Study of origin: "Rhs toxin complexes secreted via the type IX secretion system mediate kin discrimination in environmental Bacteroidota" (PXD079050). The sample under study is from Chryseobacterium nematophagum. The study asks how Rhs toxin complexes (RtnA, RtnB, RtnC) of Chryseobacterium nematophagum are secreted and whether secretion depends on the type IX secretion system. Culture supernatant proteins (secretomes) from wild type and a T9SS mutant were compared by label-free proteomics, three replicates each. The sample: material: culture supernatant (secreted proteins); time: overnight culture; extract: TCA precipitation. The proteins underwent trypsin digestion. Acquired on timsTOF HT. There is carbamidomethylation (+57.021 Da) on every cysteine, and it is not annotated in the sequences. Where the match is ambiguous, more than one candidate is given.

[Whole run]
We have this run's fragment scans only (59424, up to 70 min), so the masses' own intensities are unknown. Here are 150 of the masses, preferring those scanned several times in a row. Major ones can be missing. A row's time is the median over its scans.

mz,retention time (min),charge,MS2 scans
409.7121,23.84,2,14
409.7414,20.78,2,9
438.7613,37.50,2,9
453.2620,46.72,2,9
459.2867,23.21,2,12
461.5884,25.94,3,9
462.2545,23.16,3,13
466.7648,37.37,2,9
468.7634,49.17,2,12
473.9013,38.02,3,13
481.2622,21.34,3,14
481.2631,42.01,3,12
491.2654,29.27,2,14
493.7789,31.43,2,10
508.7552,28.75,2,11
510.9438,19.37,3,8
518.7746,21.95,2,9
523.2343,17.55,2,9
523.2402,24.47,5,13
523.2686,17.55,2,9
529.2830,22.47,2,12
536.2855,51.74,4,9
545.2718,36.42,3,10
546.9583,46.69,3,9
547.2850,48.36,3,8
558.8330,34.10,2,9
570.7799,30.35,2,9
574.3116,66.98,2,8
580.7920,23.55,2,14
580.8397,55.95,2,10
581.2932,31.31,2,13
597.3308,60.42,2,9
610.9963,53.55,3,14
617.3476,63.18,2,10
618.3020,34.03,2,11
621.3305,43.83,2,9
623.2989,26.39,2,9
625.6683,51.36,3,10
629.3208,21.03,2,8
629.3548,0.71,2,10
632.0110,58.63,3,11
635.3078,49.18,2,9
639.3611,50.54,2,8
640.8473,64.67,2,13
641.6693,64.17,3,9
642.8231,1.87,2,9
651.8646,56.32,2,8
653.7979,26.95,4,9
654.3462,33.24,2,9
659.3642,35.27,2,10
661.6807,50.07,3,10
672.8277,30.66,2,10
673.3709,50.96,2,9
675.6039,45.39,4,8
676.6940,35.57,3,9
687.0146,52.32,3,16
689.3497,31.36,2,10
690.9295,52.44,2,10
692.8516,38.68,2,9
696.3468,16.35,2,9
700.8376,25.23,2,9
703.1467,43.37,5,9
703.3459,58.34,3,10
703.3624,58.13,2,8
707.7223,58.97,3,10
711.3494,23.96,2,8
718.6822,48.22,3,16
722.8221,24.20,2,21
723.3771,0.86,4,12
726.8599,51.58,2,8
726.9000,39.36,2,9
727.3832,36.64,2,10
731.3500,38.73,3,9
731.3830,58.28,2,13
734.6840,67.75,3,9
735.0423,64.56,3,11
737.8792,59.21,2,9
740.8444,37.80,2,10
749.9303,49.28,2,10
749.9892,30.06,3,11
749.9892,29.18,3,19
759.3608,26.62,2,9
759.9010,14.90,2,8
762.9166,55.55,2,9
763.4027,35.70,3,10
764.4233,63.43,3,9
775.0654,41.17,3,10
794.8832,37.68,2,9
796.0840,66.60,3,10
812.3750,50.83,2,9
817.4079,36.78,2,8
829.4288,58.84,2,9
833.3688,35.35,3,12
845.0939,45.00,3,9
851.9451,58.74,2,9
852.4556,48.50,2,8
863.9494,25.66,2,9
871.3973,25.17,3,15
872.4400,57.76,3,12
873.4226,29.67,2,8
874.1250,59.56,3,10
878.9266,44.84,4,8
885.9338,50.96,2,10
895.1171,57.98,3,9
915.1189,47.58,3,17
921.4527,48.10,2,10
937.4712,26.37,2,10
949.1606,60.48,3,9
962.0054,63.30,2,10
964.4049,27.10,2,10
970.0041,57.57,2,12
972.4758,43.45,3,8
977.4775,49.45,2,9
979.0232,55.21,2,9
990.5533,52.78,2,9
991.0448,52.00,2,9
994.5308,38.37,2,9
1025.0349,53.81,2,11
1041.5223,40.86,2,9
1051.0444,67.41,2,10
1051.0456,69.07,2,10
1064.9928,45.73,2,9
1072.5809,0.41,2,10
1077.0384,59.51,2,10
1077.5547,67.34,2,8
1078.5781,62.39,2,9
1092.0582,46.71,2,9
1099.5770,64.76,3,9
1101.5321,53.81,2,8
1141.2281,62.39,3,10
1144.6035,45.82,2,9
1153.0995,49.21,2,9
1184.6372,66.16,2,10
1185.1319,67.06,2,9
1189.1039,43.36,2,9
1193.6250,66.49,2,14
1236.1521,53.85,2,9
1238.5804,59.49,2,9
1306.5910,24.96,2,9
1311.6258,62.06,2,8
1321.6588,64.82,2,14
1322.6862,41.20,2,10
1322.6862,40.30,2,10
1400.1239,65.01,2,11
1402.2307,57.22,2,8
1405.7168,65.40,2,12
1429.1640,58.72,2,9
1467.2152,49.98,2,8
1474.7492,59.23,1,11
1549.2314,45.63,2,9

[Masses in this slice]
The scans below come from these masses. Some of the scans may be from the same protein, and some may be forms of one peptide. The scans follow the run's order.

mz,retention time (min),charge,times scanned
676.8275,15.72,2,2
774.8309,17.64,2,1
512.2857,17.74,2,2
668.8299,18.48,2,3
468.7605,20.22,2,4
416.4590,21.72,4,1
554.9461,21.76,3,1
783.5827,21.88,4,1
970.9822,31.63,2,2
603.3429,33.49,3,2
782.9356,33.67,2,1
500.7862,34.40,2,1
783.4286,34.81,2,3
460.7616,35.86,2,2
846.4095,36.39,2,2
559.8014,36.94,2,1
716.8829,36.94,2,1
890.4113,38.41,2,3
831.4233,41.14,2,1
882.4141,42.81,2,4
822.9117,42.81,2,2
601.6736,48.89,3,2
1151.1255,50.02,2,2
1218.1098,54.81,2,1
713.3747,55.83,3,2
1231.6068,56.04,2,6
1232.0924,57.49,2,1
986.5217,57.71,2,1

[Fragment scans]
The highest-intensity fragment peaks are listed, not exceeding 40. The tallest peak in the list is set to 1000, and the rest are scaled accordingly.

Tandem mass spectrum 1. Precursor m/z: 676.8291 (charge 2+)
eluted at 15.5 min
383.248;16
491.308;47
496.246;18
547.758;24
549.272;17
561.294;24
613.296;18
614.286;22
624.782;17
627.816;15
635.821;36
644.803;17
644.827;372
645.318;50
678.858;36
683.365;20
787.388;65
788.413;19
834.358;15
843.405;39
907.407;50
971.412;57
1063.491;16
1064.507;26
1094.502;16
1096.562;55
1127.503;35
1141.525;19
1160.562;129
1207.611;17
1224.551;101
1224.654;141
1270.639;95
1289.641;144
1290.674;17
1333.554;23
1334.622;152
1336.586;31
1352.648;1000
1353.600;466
Leading candidate: KPGVHM[+15.9949]TM[+15.9949]TYR [probable, 90%]
Protein: Uncharacterized protein (D1632_00145, A0A3M7LEV2)
Fragment annotation:
| m/z | ion |
|---|---|
| 1352.648 | precursor |
| 644.827 | precursor-CH4SO^2+ |
| 1224.551 | y10 |
| 971.412 | y7 |
| 907.407 | y7-CH4SO |
| 1127.503 | y9 |
| 834.358 | y6 |

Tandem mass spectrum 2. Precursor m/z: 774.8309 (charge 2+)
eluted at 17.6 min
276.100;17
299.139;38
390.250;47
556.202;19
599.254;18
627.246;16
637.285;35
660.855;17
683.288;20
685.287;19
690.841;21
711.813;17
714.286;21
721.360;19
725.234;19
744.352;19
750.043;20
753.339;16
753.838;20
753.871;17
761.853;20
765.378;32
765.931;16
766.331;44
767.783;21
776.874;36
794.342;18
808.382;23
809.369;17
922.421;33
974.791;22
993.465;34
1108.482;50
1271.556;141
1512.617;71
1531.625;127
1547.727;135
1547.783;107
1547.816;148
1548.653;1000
Leading candidate: NYYDANSSEDSRK [secure, 99%]
Protein: Uncharacterized protein (D1632_00145, A0A3M7LEV2)
Fragment annotation:
| m/z | ion |
|---|---|
| 1271.556 | y11 |
| 1108.482 | y10 |
| 390.250 | y3 |
| 766.331 | precursor-NH3^2+ |
| 993.465 | y9 |
| 922.421 | y8 |
| 808.382 | y7 |
| 721.360 | y6 |
| 556.202 | b4 |
| 627.246 | b5 |

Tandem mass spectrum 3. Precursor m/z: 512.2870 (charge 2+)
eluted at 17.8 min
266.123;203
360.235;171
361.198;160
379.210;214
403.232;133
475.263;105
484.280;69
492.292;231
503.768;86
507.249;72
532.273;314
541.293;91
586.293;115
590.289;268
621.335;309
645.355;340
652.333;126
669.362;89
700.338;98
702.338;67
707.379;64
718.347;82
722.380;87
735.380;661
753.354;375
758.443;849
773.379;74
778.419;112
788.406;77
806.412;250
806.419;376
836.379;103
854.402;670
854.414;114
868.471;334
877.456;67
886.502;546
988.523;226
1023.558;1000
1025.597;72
Leading candidate: HQIIQ[+0.9840]NAAK [secure, 98%]
Protein: Uncharacterized protein (D1632_00145, A0A3M7LEV2)
Fragment annotation:
| m/z | ion |
|---|---|
| 1023.558 | precursor |
| 758.443 | y7 |
| 735.380 | b6 |
| 886.502 | y8 |
| 645.355 | y6 |
| 532.273 | y5 |
| 621.335 | b5 |
| 806.412 | b7 |
| 492.292 | b4 |
| 379.210 | b3 |
| 266.123 | b2 |
| 361.198 | b3-H2O |
| 403.232 | y4 |
| 778.419 | a7 |
| 475.263 | b4-NH3 |
| 503.768 | precursor-NH3^2+ |
| 718.347 | b6-NH3 |
| 788.406 | b7-H2O |
| 484.280 | int(QIIQ[+0.9840]) |
| 877.456 | b8 |

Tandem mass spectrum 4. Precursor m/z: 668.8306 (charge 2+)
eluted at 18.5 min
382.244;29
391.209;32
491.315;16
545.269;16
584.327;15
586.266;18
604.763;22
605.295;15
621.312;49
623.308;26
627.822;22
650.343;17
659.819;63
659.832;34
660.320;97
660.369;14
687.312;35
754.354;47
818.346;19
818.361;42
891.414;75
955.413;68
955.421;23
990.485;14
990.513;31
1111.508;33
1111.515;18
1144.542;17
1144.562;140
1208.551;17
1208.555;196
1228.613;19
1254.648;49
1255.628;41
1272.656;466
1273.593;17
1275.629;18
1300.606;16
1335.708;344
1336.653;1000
Against scan 1, this peptide measures about 16.00 Da lighter. Moved by the same mass: that scan's y6 to 818.346, y7 to 955.413, y9 to 1111.508, y10 to 1208.555.
Leading candidate: KPGVHMTM[+15.9949]TYR [secure, 99%]
Protein: Uncharacterized protein (D1632_00145, A0A3M7LEV2)
Fragment annotation:
| m/z | ion |
|---|---|
| 1336.653 | precursor |
| 1208.555 | y10 |
| 1144.562 | y10-CH4SO |
| 660.320 | precursor-NH3^2+ |
| 891.414 | y7-CH4SO |
| 955.413 | y7 |
| 659.819 | precursor-H2O^2+ |
| 754.354 | y6-CH4SO |
| 687.312 | y5 |
| 1111.508 | y9 |
| 382.244 | b4 |
| 818.346 | y6 |
| 586.266 | y4 |
| 650.343 | b6 |
| 990.485 | y8-CH4SO |

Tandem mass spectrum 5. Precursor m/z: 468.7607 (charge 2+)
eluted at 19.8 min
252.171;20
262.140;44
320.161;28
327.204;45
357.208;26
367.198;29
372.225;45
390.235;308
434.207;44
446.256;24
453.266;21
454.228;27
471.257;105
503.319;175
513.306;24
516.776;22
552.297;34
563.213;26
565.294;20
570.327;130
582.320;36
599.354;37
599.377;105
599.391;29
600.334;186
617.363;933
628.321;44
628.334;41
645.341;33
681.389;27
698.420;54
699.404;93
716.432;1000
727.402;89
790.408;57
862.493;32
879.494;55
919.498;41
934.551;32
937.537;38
Leading candidate: GYVNIKDK [secure, 99%]
Protein: Uncharacterized protein (D1632_00145, A0A3M7LEV2)
Fragment annotation:
| m/z | ion |
|---|---|
| 716.432 | y6 |
| 617.363 | y5 |
| 390.235 | y3 |
| 600.334 | y5-NH3 |
| 503.319 | y4 |
| 471.257 | int(NIKD) |
| 699.404 | y6-NH3 |
| 790.408 | b7 |
| 879.494 | y7 |
| 698.420 | y6-H2O |
| 372.225 | y3-H2O |
| 327.204 | int(VNI) |
| 434.207 | b4 |
| 262.140 | y2 |
| 599.354 | y5-H2O |
| 320.161 | b3 |

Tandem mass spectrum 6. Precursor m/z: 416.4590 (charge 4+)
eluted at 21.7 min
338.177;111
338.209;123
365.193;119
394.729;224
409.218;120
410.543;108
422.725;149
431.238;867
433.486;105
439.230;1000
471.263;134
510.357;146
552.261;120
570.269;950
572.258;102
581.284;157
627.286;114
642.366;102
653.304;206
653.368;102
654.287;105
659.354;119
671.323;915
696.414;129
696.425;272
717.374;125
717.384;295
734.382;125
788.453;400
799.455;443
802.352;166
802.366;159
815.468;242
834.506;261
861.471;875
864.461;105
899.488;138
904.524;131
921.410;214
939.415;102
Leading candidate: ADRKPGVHMTMTYR [secure, 99%]
Protein: Uncharacterized protein (D1632_00145, A0A3M7LEV2)
Fragment annotation:
| m/z | ion |
|---|---|
| 439.230 | y3 |
| 570.269 | y4 |
| 671.323 | y5 |
| 861.471 | b8 |
| 431.238 | b8^2+ |
| 921.410 | y7-H2O |
| 653.304 | y5-H2O |
| 802.352 | y6 |
| 422.725 | b8-NH3^2+ |
| 471.263 | b4 |
| 552.261 | y4-H2O |
| 365.193 | b10^3+ |
| 338.177 | y2 |
| 654.287 | y5-NH3 |
| 939.415 | y7 |

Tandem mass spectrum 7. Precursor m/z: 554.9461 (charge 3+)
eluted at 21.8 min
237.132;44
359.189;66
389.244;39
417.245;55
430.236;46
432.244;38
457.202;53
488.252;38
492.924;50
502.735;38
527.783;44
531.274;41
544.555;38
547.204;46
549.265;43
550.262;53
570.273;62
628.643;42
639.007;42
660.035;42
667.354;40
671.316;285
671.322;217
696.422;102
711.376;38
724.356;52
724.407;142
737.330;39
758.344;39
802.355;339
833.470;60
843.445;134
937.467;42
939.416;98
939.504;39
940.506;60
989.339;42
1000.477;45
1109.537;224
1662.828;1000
The same neutral mass as scan 6, in a different charge state and at about the same time. Shared peaks include that scan's y4, y5, y6 and y7.
Leading candidate: ADRKPGVHMTMTYR [probable, 90%]
Protein: Uncharacterized protein (D1632_00145, A0A3M7LEV2)
Fragment annotation:
| m/z | ion |
|---|---|
| 802.355 | y6 |
| 671.316 | y5 |
| 724.407 | b7 |
| 939.416 | y7 |
| 570.273 | y4 |
| 492.924 | y12^3+ |
| 549.265 | precursor-NH3^3+ |

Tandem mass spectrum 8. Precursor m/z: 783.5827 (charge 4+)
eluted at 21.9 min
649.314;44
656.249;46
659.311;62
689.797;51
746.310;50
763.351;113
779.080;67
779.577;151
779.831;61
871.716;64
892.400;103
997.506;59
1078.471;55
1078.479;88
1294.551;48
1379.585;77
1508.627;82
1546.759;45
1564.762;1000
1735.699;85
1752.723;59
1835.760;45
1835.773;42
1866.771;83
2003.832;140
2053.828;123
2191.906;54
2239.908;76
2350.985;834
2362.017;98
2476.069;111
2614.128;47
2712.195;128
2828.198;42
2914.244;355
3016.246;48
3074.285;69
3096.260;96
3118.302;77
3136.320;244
Leading candidate: GCSDVHNGISTHNENNTSEWENCKADR [probable, 90%] / GCSDIHNGVSTHNENNTSEWENCKADR [outside chance, 5%]
More than one sequence is compatible with the scan.
Protein: Uncharacterized protein (D1632_00145, A0A3M7LEV2)
Fragment annotation for the leading candidate:
| m/z | ion |
|---|---|
| 2914.244 | y25 |
| 2003.832 | y16 |
| 2712.195 | y23 |
| 2053.828 | b19 |
| 763.351 | y6 |
| 2476.069 | y21 |
| 892.400 | y7 |
| 2362.017 | y20 |
| 1735.699 | y14-NH3 |
| 1866.771 | y15 |
| 1508.627 | b14 |
| 1379.585 | b13 |
| 2239.908 | b20 |
| 3074.285 | y26 |
| 779.080 | precursor-H2O^4+ |
| 871.716 | y22^3+ |
| 1752.723 | y14 |
| 1078.471 | y8 |
| 2191.906 | y18 |
| 689.797 | y11-NH3^2+ |
| 1294.551 | y10 |
| 656.249 | b6 |
| 649.314 | y5 |

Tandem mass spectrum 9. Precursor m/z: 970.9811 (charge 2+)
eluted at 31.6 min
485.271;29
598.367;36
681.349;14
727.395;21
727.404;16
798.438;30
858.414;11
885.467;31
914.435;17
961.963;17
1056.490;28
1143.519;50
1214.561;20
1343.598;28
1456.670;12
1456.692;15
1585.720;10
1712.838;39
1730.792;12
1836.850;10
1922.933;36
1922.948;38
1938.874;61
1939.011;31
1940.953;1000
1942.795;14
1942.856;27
Leading candidate: INKEIEASPYDEEYIK [secure, 99%]
Protein: Uncharacterized protein (D1632_00145, A0A3M7LEV2)
Fragment annotation:
| m/z | ion |
|---|---|
| 1940.953 | precursor |
| 1143.519 | y9 |
| 598.367 | b5 |
| 885.467 | b8 |
| 798.438 | b7 |
| 485.271 | b4 |
| 1056.490 | y8 |
| 1343.598 | y11 |
| 727.395 | b6 |
| 1214.561 | y10 |
| 961.963 | precursor-H2O^2+ |
| 914.435 | y15^2+ |
| 1456.692 | y12 |
| 681.349 | y5 |
| 1585.720 | y13 |

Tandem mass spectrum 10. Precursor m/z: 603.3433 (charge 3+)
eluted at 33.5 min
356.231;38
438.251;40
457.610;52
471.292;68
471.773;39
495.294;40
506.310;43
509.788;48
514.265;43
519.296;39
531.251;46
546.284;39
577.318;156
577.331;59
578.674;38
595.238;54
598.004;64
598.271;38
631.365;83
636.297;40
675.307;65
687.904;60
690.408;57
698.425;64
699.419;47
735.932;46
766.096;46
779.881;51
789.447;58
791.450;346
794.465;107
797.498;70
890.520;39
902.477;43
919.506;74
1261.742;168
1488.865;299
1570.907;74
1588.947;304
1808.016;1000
Leading candidate: GYVNIKDKVTITELSK [secure, 99%]
Protein: Uncharacterized protein (D1632_00145, A0A3M7LEV2)
Fragment annotation:
| m/z | ion |
|---|---|
| 1808.016 | precursor |
| 791.450 | y7 |
| 1488.865 | y13 |
| 1261.742 | y11 |
| 577.318 | y5 |
| 794.465 | y14^2+ |
| 631.365 | y11^2+ |
| 1570.907 | y14-NH3 |
| 471.292 | int(KDKV) |
| 687.904 | y12^2+ |
| 690.408 | y6 |
| 735.932 | y13-H2O^2+ |
| 890.520 | y8 |
| 356.231 | int(NIK) |

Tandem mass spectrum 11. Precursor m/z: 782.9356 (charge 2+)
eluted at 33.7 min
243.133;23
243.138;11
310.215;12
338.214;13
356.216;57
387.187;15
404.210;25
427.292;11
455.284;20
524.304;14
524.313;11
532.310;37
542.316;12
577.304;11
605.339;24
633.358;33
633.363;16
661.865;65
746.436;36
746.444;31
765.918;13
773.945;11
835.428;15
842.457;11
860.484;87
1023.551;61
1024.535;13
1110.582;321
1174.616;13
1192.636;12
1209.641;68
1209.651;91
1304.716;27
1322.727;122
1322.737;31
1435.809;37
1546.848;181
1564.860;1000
Leading candidate: ELLVSYNLTKQEK [secure, 99%]
Protein: Uncharacterized protein (D1632_00145, A0A3M7LEV2)
Fragment annotation:
| m/z | ion |
|---|---|
| 1564.860 | precursor |
| 1110.582 | y9 |
| 1322.727 | y11 |
| 1209.651 | y10 |
| 860.484 | y7 |
| 661.865 | y11^2+ |
| 1023.551 | y8 |
| 356.216 | b3 |
| 1435.809 | y12 |
| 532.310 | y4 |
| 633.358 | y5 |
| 746.444 | y6 |
| 1304.716 | y11-H2O |
| 404.210 | y3 |
| 605.339 | y10^2+ |
| 243.133 | b2 |
| 455.284 | b4 |
| 387.187 | y3-NH3 |
| 524.304 | b5-H2O |
| 338.214 | b3-H2O |
| 542.316 | b5 |
| 1192.636 | y10-NH3 |
| 427.292 | a4 |
| 842.457 | y7-H2O |

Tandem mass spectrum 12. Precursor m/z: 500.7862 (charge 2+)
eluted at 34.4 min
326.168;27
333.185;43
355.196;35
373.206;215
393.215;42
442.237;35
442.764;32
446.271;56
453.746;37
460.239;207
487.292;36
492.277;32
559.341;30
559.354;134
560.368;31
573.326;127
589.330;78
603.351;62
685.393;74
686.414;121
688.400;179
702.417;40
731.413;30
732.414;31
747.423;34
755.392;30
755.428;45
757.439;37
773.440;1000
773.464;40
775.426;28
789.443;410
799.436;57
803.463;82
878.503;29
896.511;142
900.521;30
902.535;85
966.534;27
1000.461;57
Leading candidate: NISLLSPEK [secure, 99%]
Protein: Uncharacterized protein (D1632_00145, A0A3M7LEV2)
Fragment annotation:
| m/z | ion |
|---|---|
| 773.440 | y7 |
| 373.206 | y3 |
| 460.239 | y4 |
| 573.326 | y5 |
| 686.414 | y6 |
| 755.428 | y7-H2O |
| 355.196 | y3-H2O |
| 442.237 | y4-H2O |
| 492.277 | precursor-NH3^2+ |

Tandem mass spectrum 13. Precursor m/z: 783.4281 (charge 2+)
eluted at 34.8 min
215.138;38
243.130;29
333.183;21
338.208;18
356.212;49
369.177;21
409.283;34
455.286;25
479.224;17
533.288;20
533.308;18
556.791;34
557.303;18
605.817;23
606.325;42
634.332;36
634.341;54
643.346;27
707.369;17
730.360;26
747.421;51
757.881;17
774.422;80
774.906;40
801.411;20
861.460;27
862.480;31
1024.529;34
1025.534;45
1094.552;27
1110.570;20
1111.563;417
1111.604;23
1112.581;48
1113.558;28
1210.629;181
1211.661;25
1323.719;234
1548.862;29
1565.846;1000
Compared with scan 11, the neutral mass is about 0.98 Da heavier. The peaks in common include that scan's b2, b3 and b4. Shifted by that mass: that scan's y4 to 533.288, y5 to 634.341, y6 to 747.421, y7 to 861.460, y8 to 1024.529.
Leading candidate: ELLVSYNLTKQ[+0.9840]EK [probable, 90%]
Protein: Uncharacterized protein (D1632_00145, A0A3M7LEV2)
Fragment annotation:
| m/z | ion |
|---|---|
| 1565.846 | precursor |
| 1111.563 | y9 |
| 1323.719 | y11 |
| 1210.629 | y10 |
| 774.422 | precursor-H2O^2+ |
| 634.341 | y5 |
| 747.421 | y6 |
| 356.212 | b3 |
| 774.906 | precursor-NH3^2+ |
| 215.138 | a2 |
| 1024.529 | y8 |
| 243.130 | b2 |
| 861.460 | y7 |
| 1094.552 | y9-NH3 |
| 455.286 | b4 |
| 605.817 | y10^2+ |
| 801.411 | b7-H2O |
| 533.288 | y4 |
| 338.208 | b3-H2O |

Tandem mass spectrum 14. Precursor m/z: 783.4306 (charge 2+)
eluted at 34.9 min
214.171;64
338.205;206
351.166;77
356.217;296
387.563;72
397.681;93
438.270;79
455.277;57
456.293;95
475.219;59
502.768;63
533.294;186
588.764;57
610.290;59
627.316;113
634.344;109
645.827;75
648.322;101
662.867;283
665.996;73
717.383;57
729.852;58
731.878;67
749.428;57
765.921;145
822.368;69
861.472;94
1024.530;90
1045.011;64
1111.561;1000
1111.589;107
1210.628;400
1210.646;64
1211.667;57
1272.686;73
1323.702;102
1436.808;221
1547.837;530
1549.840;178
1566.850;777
Same precursor as scan 13 and at about the same time. The peaks in common include that scan's b3, y4, y5, y7, y8, y9, y10 and y11.
Leading candidate: ELLVSYNLTKQ[+0.9840]EK [probable, 95%]
Protein: Uncharacterized protein (D1632_00145, A0A3M7LEV2)
Fragment annotation:
| m/z | ion |
|---|---|
| 1111.561 | y9 |
| 1210.628 | y10 |
| 356.217 | b3 |
| 1436.808 | y12 |
| 338.205 | b3-H2O |
| 533.294 | y4 |
| 634.344 | y5 |
| 1323.702 | y11 |
| 861.472 | y7 |
| 1024.530 | y8 |
| 1272.686 | b11-H2O |

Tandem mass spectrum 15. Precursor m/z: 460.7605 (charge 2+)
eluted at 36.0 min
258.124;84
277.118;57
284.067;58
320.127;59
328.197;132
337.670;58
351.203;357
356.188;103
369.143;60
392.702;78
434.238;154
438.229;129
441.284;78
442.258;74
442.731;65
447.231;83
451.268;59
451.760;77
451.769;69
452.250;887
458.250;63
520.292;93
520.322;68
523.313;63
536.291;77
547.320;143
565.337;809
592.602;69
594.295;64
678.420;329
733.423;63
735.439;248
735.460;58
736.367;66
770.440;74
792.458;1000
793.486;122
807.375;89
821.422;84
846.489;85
Leading candidate: GAGGLITFGK [probable, 90%]
Protein: Uncharacterized protein (D1632_00145, A0A3M7LEV2)
Fragment annotation:
| m/z | ion |
|---|---|
| 792.458 | y8 |
| 452.250 | y4 |
| 565.337 | y5 |
| 351.203 | y3 |
| 678.420 | y6 |
| 735.439 | y7 |
| 434.238 | y4-H2O |
| 547.320 | y5-H2O |
| 328.197 | a5 |
| 356.188 | b5 |
| 451.760 | precursor-H2O^2+ |
| 451.268 | b6-H2O |

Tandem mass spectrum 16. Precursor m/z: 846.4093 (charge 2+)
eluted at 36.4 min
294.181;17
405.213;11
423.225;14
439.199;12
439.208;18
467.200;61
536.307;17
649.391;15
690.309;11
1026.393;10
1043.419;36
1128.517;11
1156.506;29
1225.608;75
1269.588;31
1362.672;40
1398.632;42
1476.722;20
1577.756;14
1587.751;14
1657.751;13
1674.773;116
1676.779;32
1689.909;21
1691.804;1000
Leading candidate: NTNHPSYNDIIEFK [secure, 99%]
Protein: Uncharacterized protein (D1632_00145, A0A3M7LEV2)
Fragment annotation:
| m/z | ion |
|---|---|
| 1691.804 | precursor |
| 1225.608 | y10 |
| 467.200 | b4 |
| 1398.632 | b12 |
| 1362.672 | y11 |
| 1043.419 | b9 |
| 1269.588 | b11 |
| 1156.506 | b10 |
| 1476.722 | y12 |
| 439.208 | a4 |
| 294.181 | y2 |
| 536.307 | y4 |
| 649.391 | y5 |
| 1577.756 | y13 |
| 423.225 | y3 |
| 690.309 | int(PSYNDI) |
| 405.213 | y3-H2O |
| 1026.393 | b9-NH3 |

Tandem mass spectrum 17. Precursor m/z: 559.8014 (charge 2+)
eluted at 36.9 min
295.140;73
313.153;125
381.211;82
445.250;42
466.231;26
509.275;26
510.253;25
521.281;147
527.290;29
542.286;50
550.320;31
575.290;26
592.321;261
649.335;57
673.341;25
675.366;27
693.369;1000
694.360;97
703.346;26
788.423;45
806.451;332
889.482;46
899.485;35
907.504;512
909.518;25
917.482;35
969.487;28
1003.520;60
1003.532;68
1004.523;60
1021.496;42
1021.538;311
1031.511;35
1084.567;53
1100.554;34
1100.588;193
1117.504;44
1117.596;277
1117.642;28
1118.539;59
Leading candidate: PNTITAAQFR [secure, 99%]
Protein: Uncharacterized protein (D1632_00145, A0A3M7LEV2)
Fragment annotation:
| m/z | ion |
|---|---|
| 693.369 | y6 |
| 907.504 | y8 |
| 806.451 | y7 |
| 1021.538 | y9 |
| 592.321 | y5 |
| 521.281 | y4 |
| 313.153 | b3 |
| 295.140 | b3-H2O |
| 1003.532 | y9-H2O |
| 1004.523 | y9-NH3 |
| 889.482 | y8-H2O |
| 445.250 | y8-H2O^2+ |
| 527.290 | b5 |
| 675.366 | y6-H2O |
| 509.275 | b5-H2O |
| 575.290 | y5-NH3 |
| 510.253 | b5-NH3 |

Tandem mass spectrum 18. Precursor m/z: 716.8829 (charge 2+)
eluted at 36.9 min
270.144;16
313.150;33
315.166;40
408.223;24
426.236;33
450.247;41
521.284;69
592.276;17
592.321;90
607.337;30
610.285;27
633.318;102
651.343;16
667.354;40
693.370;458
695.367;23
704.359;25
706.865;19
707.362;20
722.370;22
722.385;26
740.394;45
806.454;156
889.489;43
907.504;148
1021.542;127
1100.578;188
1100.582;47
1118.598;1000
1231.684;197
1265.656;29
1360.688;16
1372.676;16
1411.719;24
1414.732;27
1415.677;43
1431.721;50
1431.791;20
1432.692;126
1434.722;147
Compared with scan 17, the neutral mass is about 314.16 Da heavier. The peaks in common include that scan's y4, y5, y6, y7, y8 and y9.
Leading candidate: SNLPNTITAAQFR [secure, 99%]
Protein: Uncharacterized protein (D1632_00145, A0A3M7LEV2)
Fragment annotation:
| m/z | ion |
|---|---|
| 1118.598 | y10 |
| 693.370 | y6 |
| 1231.684 | y11 |
| 806.454 | y7 |
| 907.504 | y8 |
| 1021.542 | y9 |
| 592.321 | y5 |
| 521.284 | y4 |
| 1100.582 | y10-H2O |
| 740.394 | b7 |
| 889.489 | y8-H2O |
| 450.247 | y3 |
| 315.166 | b3 |
| 313.150 | int(PNT) |
| 426.236 | int(LPNT) |
| 607.337 | y11-H2O^2+ |
| 610.285 | b6-NH3 |
| 722.385 | b7-H2O |

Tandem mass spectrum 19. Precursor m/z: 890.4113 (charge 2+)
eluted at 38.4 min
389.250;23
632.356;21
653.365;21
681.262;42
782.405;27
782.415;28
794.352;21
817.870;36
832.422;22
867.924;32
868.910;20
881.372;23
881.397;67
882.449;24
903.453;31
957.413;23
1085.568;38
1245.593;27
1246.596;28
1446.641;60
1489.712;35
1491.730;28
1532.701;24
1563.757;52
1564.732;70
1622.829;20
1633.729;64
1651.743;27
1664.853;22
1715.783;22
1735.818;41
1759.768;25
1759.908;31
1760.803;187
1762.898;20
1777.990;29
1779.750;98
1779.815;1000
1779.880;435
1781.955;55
Leading candidate: GAGM[+15.9949]TTCGFVETYTIR [probable, 90%]
Protein: Uncharacterized protein (D1632_00145, A0A3M7LEV2)
Fragment annotation:
| m/z | ion |
|---|---|
| 1779.815 | precursor |
| 881.397 | precursor-H2O^2+ |
| 1633.729 | y14-H2O |
| 1085.568 | y9 |
| 817.870 | y14-NH3^2+ |
| 1246.596 | y10 isotope |
| 782.405 | y6 |
| 1245.593 | y10 |
| 1651.743 | y14 |
| 389.250 | y3 |
| 653.365 | y5 |

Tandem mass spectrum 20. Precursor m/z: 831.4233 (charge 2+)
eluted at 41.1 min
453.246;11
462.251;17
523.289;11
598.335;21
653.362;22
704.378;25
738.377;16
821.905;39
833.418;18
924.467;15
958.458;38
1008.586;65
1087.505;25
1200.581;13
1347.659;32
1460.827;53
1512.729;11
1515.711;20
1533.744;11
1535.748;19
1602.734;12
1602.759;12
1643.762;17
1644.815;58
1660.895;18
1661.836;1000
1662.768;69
Leading candidate: KWFLEGYSQTFQK [probable, 90%]
Protein: Uncharacterized protein (D1632_00145, A0A3M7LEV2)
Fragment annotation:
| m/z | ion |
|---|---|
| 1661.836 | precursor |
| 958.458 | y8 |
| 1347.659 | y11 |
| 1087.505 | y9 |
| 704.378 | b5 |
| 1515.711 | b12 |
| 462.251 | b3 |
| 738.377 | y6 |
| 924.467 | b7 |
| 1200.581 | y10 |
| 1533.744 | y12 |
| 523.289 | y4 |

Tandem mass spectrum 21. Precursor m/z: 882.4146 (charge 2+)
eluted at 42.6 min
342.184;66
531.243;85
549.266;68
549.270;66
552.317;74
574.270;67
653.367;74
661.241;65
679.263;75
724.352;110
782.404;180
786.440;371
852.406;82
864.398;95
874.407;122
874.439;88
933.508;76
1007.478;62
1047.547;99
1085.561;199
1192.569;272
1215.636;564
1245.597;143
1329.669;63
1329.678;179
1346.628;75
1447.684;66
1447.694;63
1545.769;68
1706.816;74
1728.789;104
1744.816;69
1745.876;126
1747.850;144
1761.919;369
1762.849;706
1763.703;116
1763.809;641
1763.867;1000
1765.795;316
Relative to scan 19, the neutral mass is about 15.99 Da lighter. Shared peaks include that scan's y5, y6, y9 and y10.
Leading candidate: GAGMTTCGFVETYTIR [secure, 99%]
Protein: Uncharacterized protein (D1632_00145, A0A3M7LEV2)
Fragment annotation:
| m/z | ion |
|---|---|
| 1763.809 | precursor |
| 1085.561 | y9 |
| 782.404 | y6 |
| 1245.597 | y10 |
| 724.352 | y12^2+ |
| 1346.628 | y11 |
| 679.263 | b7 |
| 653.367 | y5 |
| 1706.816 | y15 |
| 552.317 | y4 |
| 1447.684 | y12 |
| 661.241 | b7-H2O |

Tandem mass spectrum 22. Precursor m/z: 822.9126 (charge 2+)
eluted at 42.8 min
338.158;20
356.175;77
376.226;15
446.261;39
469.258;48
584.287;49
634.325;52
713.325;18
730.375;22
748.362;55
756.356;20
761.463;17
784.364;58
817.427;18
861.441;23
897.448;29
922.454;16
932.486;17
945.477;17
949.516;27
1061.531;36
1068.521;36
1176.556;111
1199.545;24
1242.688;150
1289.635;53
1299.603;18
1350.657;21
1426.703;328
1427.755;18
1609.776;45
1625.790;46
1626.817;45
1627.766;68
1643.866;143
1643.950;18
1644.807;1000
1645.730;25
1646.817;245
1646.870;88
Leading candidate: AFHIDEALNGMAIDK [secure, 99%]
Protein: Uncharacterized protein (D1632_00145, A0A3M7LEV2)
Fragment annotation:
| m/z | ion |
|---|---|
| 1644.807 | precursor |
| 1426.703 | y13 |
| 1176.556 | y11 |
| 356.175 | b3 |
| 784.364 | b7 |
| 748.362 | y7 |
| 1289.635 | y12 |
| 634.325 | y6 |
| 584.287 | b5 |
| 469.258 | b4 |
| 446.261 | y4 |
| 1061.531 | y10 |
| 1068.521 | b10 |
| 897.448 | b8 |
| 1199.545 | b11 |
| 861.441 | y8 |
| 338.158 | b3-H2O |
| 713.325 | b6 |
| 932.486 | y9 |

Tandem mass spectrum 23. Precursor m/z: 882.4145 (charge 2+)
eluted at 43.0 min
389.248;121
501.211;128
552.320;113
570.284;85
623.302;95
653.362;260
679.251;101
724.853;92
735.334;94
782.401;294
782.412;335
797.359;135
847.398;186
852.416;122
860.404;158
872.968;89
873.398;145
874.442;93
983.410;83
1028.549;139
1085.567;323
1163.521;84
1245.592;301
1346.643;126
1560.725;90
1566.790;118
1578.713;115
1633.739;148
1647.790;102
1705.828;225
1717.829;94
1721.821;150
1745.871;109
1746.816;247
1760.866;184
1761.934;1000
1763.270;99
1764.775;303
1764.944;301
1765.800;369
Same precursor as scan 21 and at about the same time. Shared peaks include scan 21's b7, y4, y5, y6, y9, y10 and y11.
Leading candidate: GAGMTTCGFVETYTIR [secure, 99%]
Protein: Uncharacterized protein (D1632_00145, A0A3M7LEV2)
Fragment annotation:
| m/z | ion |
|---|---|
| 1085.567 | y9 |
| 1245.592 | y10 |
| 782.401 | y6 |
| 653.362 | y5 |
| 873.398 | precursor-H2O^2+ |
| 1028.549 | y8 |
| 501.211 | b6-H2O |
| 1346.643 | y11 |
| 389.248 | y3 |
| 1578.713 | y13 |
| 552.320 | y4 |
| 679.251 | b7 |
| 623.302 | y10^2+ |
| 1560.725 | y13-H2O |

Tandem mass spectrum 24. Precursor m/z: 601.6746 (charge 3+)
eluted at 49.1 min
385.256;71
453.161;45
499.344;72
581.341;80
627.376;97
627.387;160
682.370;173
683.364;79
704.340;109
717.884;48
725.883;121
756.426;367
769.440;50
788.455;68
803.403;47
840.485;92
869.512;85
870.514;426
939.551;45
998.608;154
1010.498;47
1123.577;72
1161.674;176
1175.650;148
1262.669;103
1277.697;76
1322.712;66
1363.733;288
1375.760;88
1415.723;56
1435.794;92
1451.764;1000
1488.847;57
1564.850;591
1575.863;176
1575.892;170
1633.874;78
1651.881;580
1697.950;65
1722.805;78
Compared with scan 12, this peptide measures about 802.44 Da heavier. Shifted by that mass: that scan's y3 to 1175.650 (y9 here), y4 to 1262.669 (y10 here), y5 to 1375.760 (y11 here), y6 to 1488.847 (y12 here), y7 to 1575.863 (y13 here).
Leading candidate: NISLLSPEKIQEYIR [probable, 90%]
Protein: Uncharacterized protein (D1632_00145, A0A3M7LEV2)
Fragment annotation:
| m/z | ion |
|---|---|
| 1575.863 | y13 |
| 1175.650 | y9 |
| 1262.669 | y10 |
| 1375.760 | y11 |
| 788.455 | y13^2+ |
| 1488.847 | y12 |

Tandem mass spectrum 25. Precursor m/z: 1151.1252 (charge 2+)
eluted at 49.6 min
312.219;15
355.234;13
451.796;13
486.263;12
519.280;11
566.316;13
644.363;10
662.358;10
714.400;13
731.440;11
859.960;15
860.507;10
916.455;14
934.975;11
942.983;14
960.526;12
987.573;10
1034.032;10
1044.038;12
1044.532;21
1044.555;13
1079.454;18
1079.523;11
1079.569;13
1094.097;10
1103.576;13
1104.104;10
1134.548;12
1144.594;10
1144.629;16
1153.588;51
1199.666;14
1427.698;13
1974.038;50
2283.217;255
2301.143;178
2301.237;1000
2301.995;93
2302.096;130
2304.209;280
Leading candidate: QLIEVFKEDPNQEISLASLK [uncertain, 60%]
Protein: 3-deoxy-manno-octulosonate cytidylyltransferase (kdsB, A0A3M7LA02), if the peptide is right
Fragment annotation:
| m/z | ion |
|---|---|
| 2301.237 | precursor |
| 859.960 | y15^2+ |
| 1199.666 | y11 |
| 355.234 | b3 |
| 566.316 | b5-NH3 |
| 860.507 | y8 |

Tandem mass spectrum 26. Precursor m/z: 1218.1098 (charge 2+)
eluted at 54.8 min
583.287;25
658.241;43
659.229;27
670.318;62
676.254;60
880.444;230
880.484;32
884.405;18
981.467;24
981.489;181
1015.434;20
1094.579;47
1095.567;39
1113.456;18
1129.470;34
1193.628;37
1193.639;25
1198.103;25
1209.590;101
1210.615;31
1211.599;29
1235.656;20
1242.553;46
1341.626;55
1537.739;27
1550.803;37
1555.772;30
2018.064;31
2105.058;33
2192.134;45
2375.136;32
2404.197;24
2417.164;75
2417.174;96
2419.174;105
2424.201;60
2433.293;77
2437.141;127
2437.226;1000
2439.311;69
Leading candidate: ENSSGNSPLENIVLTPLSDGTYK [probable, 90%]
Protein: a variant or close relative of Uncharacterized protein (D1632_00145, A0A3M7LEV2)
Fragment annotation:
| m/z | ion |
|---|---|
| 880.444 | y8 |
| 981.489 | y9 |
| 1209.590 | precursor-NH3^2+ |
| 676.254 | b7 |
| 1341.626 | b13 |
| 1094.579 | y10 |
| 1242.553 | b12 |
| 2192.134 | y21 |
| 658.241 | b7-H2O |
| 1129.470 | b11 |
| 2105.058 | y20 |
| 880.484 | y16^2+ |
| 2018.064 | y19 |
| 1555.772 | b15 |
| 659.229 | b7-NH3 |
| 1537.739 | b15-H2O |
| 1193.639 | y11 |
| 1015.434 | b10 |

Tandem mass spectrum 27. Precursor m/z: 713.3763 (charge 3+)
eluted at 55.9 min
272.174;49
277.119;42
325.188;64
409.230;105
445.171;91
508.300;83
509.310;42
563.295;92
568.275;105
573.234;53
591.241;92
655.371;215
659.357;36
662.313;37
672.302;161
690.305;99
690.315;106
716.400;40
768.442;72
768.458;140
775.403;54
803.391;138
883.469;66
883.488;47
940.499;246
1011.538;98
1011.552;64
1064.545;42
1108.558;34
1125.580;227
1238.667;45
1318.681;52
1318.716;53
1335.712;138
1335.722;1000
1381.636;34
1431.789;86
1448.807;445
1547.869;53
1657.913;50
Leading candidate: unknown

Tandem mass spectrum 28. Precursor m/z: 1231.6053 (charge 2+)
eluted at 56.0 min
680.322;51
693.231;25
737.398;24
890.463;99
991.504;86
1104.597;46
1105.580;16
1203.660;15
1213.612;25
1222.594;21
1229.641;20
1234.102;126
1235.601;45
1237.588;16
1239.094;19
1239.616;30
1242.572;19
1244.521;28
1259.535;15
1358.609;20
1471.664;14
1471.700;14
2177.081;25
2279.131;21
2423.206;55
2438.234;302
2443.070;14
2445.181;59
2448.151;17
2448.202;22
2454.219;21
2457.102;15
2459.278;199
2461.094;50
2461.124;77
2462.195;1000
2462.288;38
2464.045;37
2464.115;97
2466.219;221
Leading candidate: SNSSDDSPLENLVLTPLPDGTYK [probable, 90%]
Protein: Uncharacterized protein (D1632_00145, A0A3M7LEV2)
Fragment annotation:
| m/z | ion |
|---|---|
| 2462.195 | precursor |
| 890.463 | y8 |
| 991.504 | y9 |
| 680.322 | y6 |
| 1104.597 | y10 |
| 693.231 | b7 |
| 1222.594 | precursor-H2O^2+ |
| 1358.609 | b13 |
| 1203.660 | y11 |
| 1259.535 | b12 |
| 1471.700 | b14 |

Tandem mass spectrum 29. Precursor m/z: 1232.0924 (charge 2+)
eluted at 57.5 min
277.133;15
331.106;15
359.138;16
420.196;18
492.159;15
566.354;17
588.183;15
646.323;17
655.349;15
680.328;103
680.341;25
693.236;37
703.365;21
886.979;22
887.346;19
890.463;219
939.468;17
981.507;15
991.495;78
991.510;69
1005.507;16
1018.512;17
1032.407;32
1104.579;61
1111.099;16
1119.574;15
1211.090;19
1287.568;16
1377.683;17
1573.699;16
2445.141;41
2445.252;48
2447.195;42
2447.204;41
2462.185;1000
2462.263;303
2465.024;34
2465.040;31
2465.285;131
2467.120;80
Relative to scan 28, this peptide measures about 0.97 Da heavier. Recurring here: that scan's b7, y6, y8, y9 and y10.
Leading candidate: SNSSDDSPLEN[+0.9840]LVLTPLPDGTYK [favoured, 75%] / SNSSDDSPLENLVLTPLPDGTYK picked at isotope +1 [outside chance, 5%]
A deamidated peptide is hard to tell from a heavier isotope of the unmodified one.
Protein: Uncharacterized protein (D1632_00145, A0A3M7LEV2)
Fragment annotation for the leading candidate:
| m/z | ion |
|---|---|
| 890.463 | y8 |
| 680.328 | y6 |
| 991.510 | y9 |
| 1104.579 | y10 |
| 693.236 | b7 |
| 1032.407 | b10 |
| 1573.699 | b15 |
| 588.183 | b6-H2O |

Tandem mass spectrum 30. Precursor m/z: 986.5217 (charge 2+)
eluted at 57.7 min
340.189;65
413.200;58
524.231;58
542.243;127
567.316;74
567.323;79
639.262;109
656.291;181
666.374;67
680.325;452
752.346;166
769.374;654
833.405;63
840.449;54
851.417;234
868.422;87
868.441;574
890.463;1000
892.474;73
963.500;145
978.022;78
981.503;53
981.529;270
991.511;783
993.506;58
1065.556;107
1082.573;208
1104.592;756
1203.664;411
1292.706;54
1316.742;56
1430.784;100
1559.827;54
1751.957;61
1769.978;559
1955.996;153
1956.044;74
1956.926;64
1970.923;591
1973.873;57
Compared with scan 28, the neutral mass is about 490.17 Da lighter. Recurring here: scan 28's y6, y8, y9, y10 and y11. Moved by the same mass: that scan's b12 to 769.374 (b7 here), b13 to 868.441 (b8 here), b14 to 981.529 (b9 here).
Leading candidate: DSPLENLVLTPLPDGTYK [secure, 99%]
Protein: Uncharacterized protein (D1632_00145, A0A3M7LEV2)
Fragment annotation:
| m/z | ion |
|---|---|
| 890.463 | y8 |
| 991.511 | y9 |
| 1104.592 | y10 |
| 769.374 | b7 |
| 868.441 | b8 |
| 1769.978 | y16 |
| 680.325 | y6 |
| 1203.664 | y11 |
| 981.529 | b9 |
| 851.417 | b8-NH3 |
| 1082.573 | b10 |
| 656.291 | b6 |
| 752.346 | b7-NH3 |
| 963.500 | b9-H2O |
| 542.243 | b5 |
| 639.262 | b6-NH3 |
| 1065.556 | b10-NH3 |
| 1430.784 | y13 |
| 567.316 | int(PLENL) |
| 340.189 | int(PLE) |
| 1751.957 | y16-H2O |
| 413.200 | b4 |
| 524.231 | b5-H2O |
| 1316.742 | y12 |
| 1559.827 | y14 |
| 840.449 | a8 |
| 1292.706 | b12 |

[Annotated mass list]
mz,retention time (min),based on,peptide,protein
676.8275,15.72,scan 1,KPGVHM[+15.9949]TM[+15.9949]TYR,Uncharacterized protein (A0A3M7LEV2)
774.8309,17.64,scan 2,NYYDANSSEDSRK,Uncharacterized protein (A0A3M7LEV2)
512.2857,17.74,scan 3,HQIIQ[+0.9840]NAAK,Uncharacterized protein (A0A3M7LEV2)
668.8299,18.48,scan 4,KPGVHMTM[+15.9949]TYR,Uncharacterized protein (A0A3M7LEV2)
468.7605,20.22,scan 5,GYVNIKDK,Uncharacterized protein (A0A3M7LEV2)
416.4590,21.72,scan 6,ADRKPGVHMTMTYR,Uncharacterized protein (A0A3M7LEV2)
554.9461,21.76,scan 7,ADRKPGVHMTMTYR,Uncharacterized protein (A0A3M7LEV2)
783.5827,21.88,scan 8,GCSDVHNGISTHNENNTSEWENCKADR,Uncharacterized protein (A0A3M7LEV2)
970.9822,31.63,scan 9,INKEIEASPYDEEYIK,Uncharacterized protein (A0A3M7LEV2)
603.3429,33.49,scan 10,GYVNIKDKVTITELSK,Uncharacterized protein (A0A3M7LEV2)
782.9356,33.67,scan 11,ELLVSYNLTKQEK,Uncharacterized protein (A0A3M7LEV2)
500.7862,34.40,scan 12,NISLLSPEK,Uncharacterized protein (A0A3M7LEV2)
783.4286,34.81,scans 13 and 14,ELLVSYNLTKQ[+0.9840]EK,Uncharacterized protein (A0A3M7LEV2)
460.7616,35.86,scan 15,GAGGLITFGK,Uncharacterized protein (A0A3M7LEV2)
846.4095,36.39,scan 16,NTNHPSYNDIIEFK,Uncharacterized protein (A0A3M7LEV2)
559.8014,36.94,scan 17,PNTITAAQFR,Uncharacterized protein (A0A3M7LEV2)
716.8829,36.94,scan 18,SNLPNTITAAQFR,Uncharacterized protein (A0A3M7LEV2)
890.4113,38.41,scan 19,GAGM[+15.9949]TTCGFVETYTIR,Uncharacterized protein (A0A3M7LEV2)
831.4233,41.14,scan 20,KWFLEGYSQTFQK,Uncharacterized protein (A0A3M7LEV2)
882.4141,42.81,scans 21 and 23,GAGMTTCGFVETYTIR,Uncharacterized protein (A0A3M7LEV2)
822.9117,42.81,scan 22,AFHIDEALNGMAIDK,Uncharacterized protein (A0A3M7LEV2)
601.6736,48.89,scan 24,NISLLSPEKIQEYIR,Uncharacterized protein (A0A3M7LEV2)
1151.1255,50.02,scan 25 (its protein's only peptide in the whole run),QLIEVFKEDPNQEISLASLK (uncertain),"kdsB, if the peptide is right (rests on one peptide)"
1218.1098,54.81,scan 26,ENSSGNSPLENIVLTPLSDGTYK,a variant or close relative of Uncharacterized protein (A0A3M7LEV2)
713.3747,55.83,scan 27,not assigned,-
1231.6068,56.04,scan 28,SNSSDDSPLENLVLTPLPDGTYK,Uncharacterized protein (A0A3M7LEV2)
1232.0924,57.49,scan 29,SNSSDDSPLEN[+0.9840]LVLTPLPDGTYK (uncertain),Uncharacterized protein (A0A3M7LEV2)
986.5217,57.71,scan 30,DSPLENLVLTPLPDGTYK,Uncharacterized protein (A0A3M7LEV2)

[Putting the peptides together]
- Scans 1, 2, 3, 4, 5, 6, 7, 8, 9, 10, 11, 12, 13, 14, 15, 16, 17, 18, 19, 20, 21, 22, 23, 24, 26, 28, 29 and 30: 21 peptides of Uncharacterized protein (D1632_00145, A0A3M7LEV2) or of its close relatives.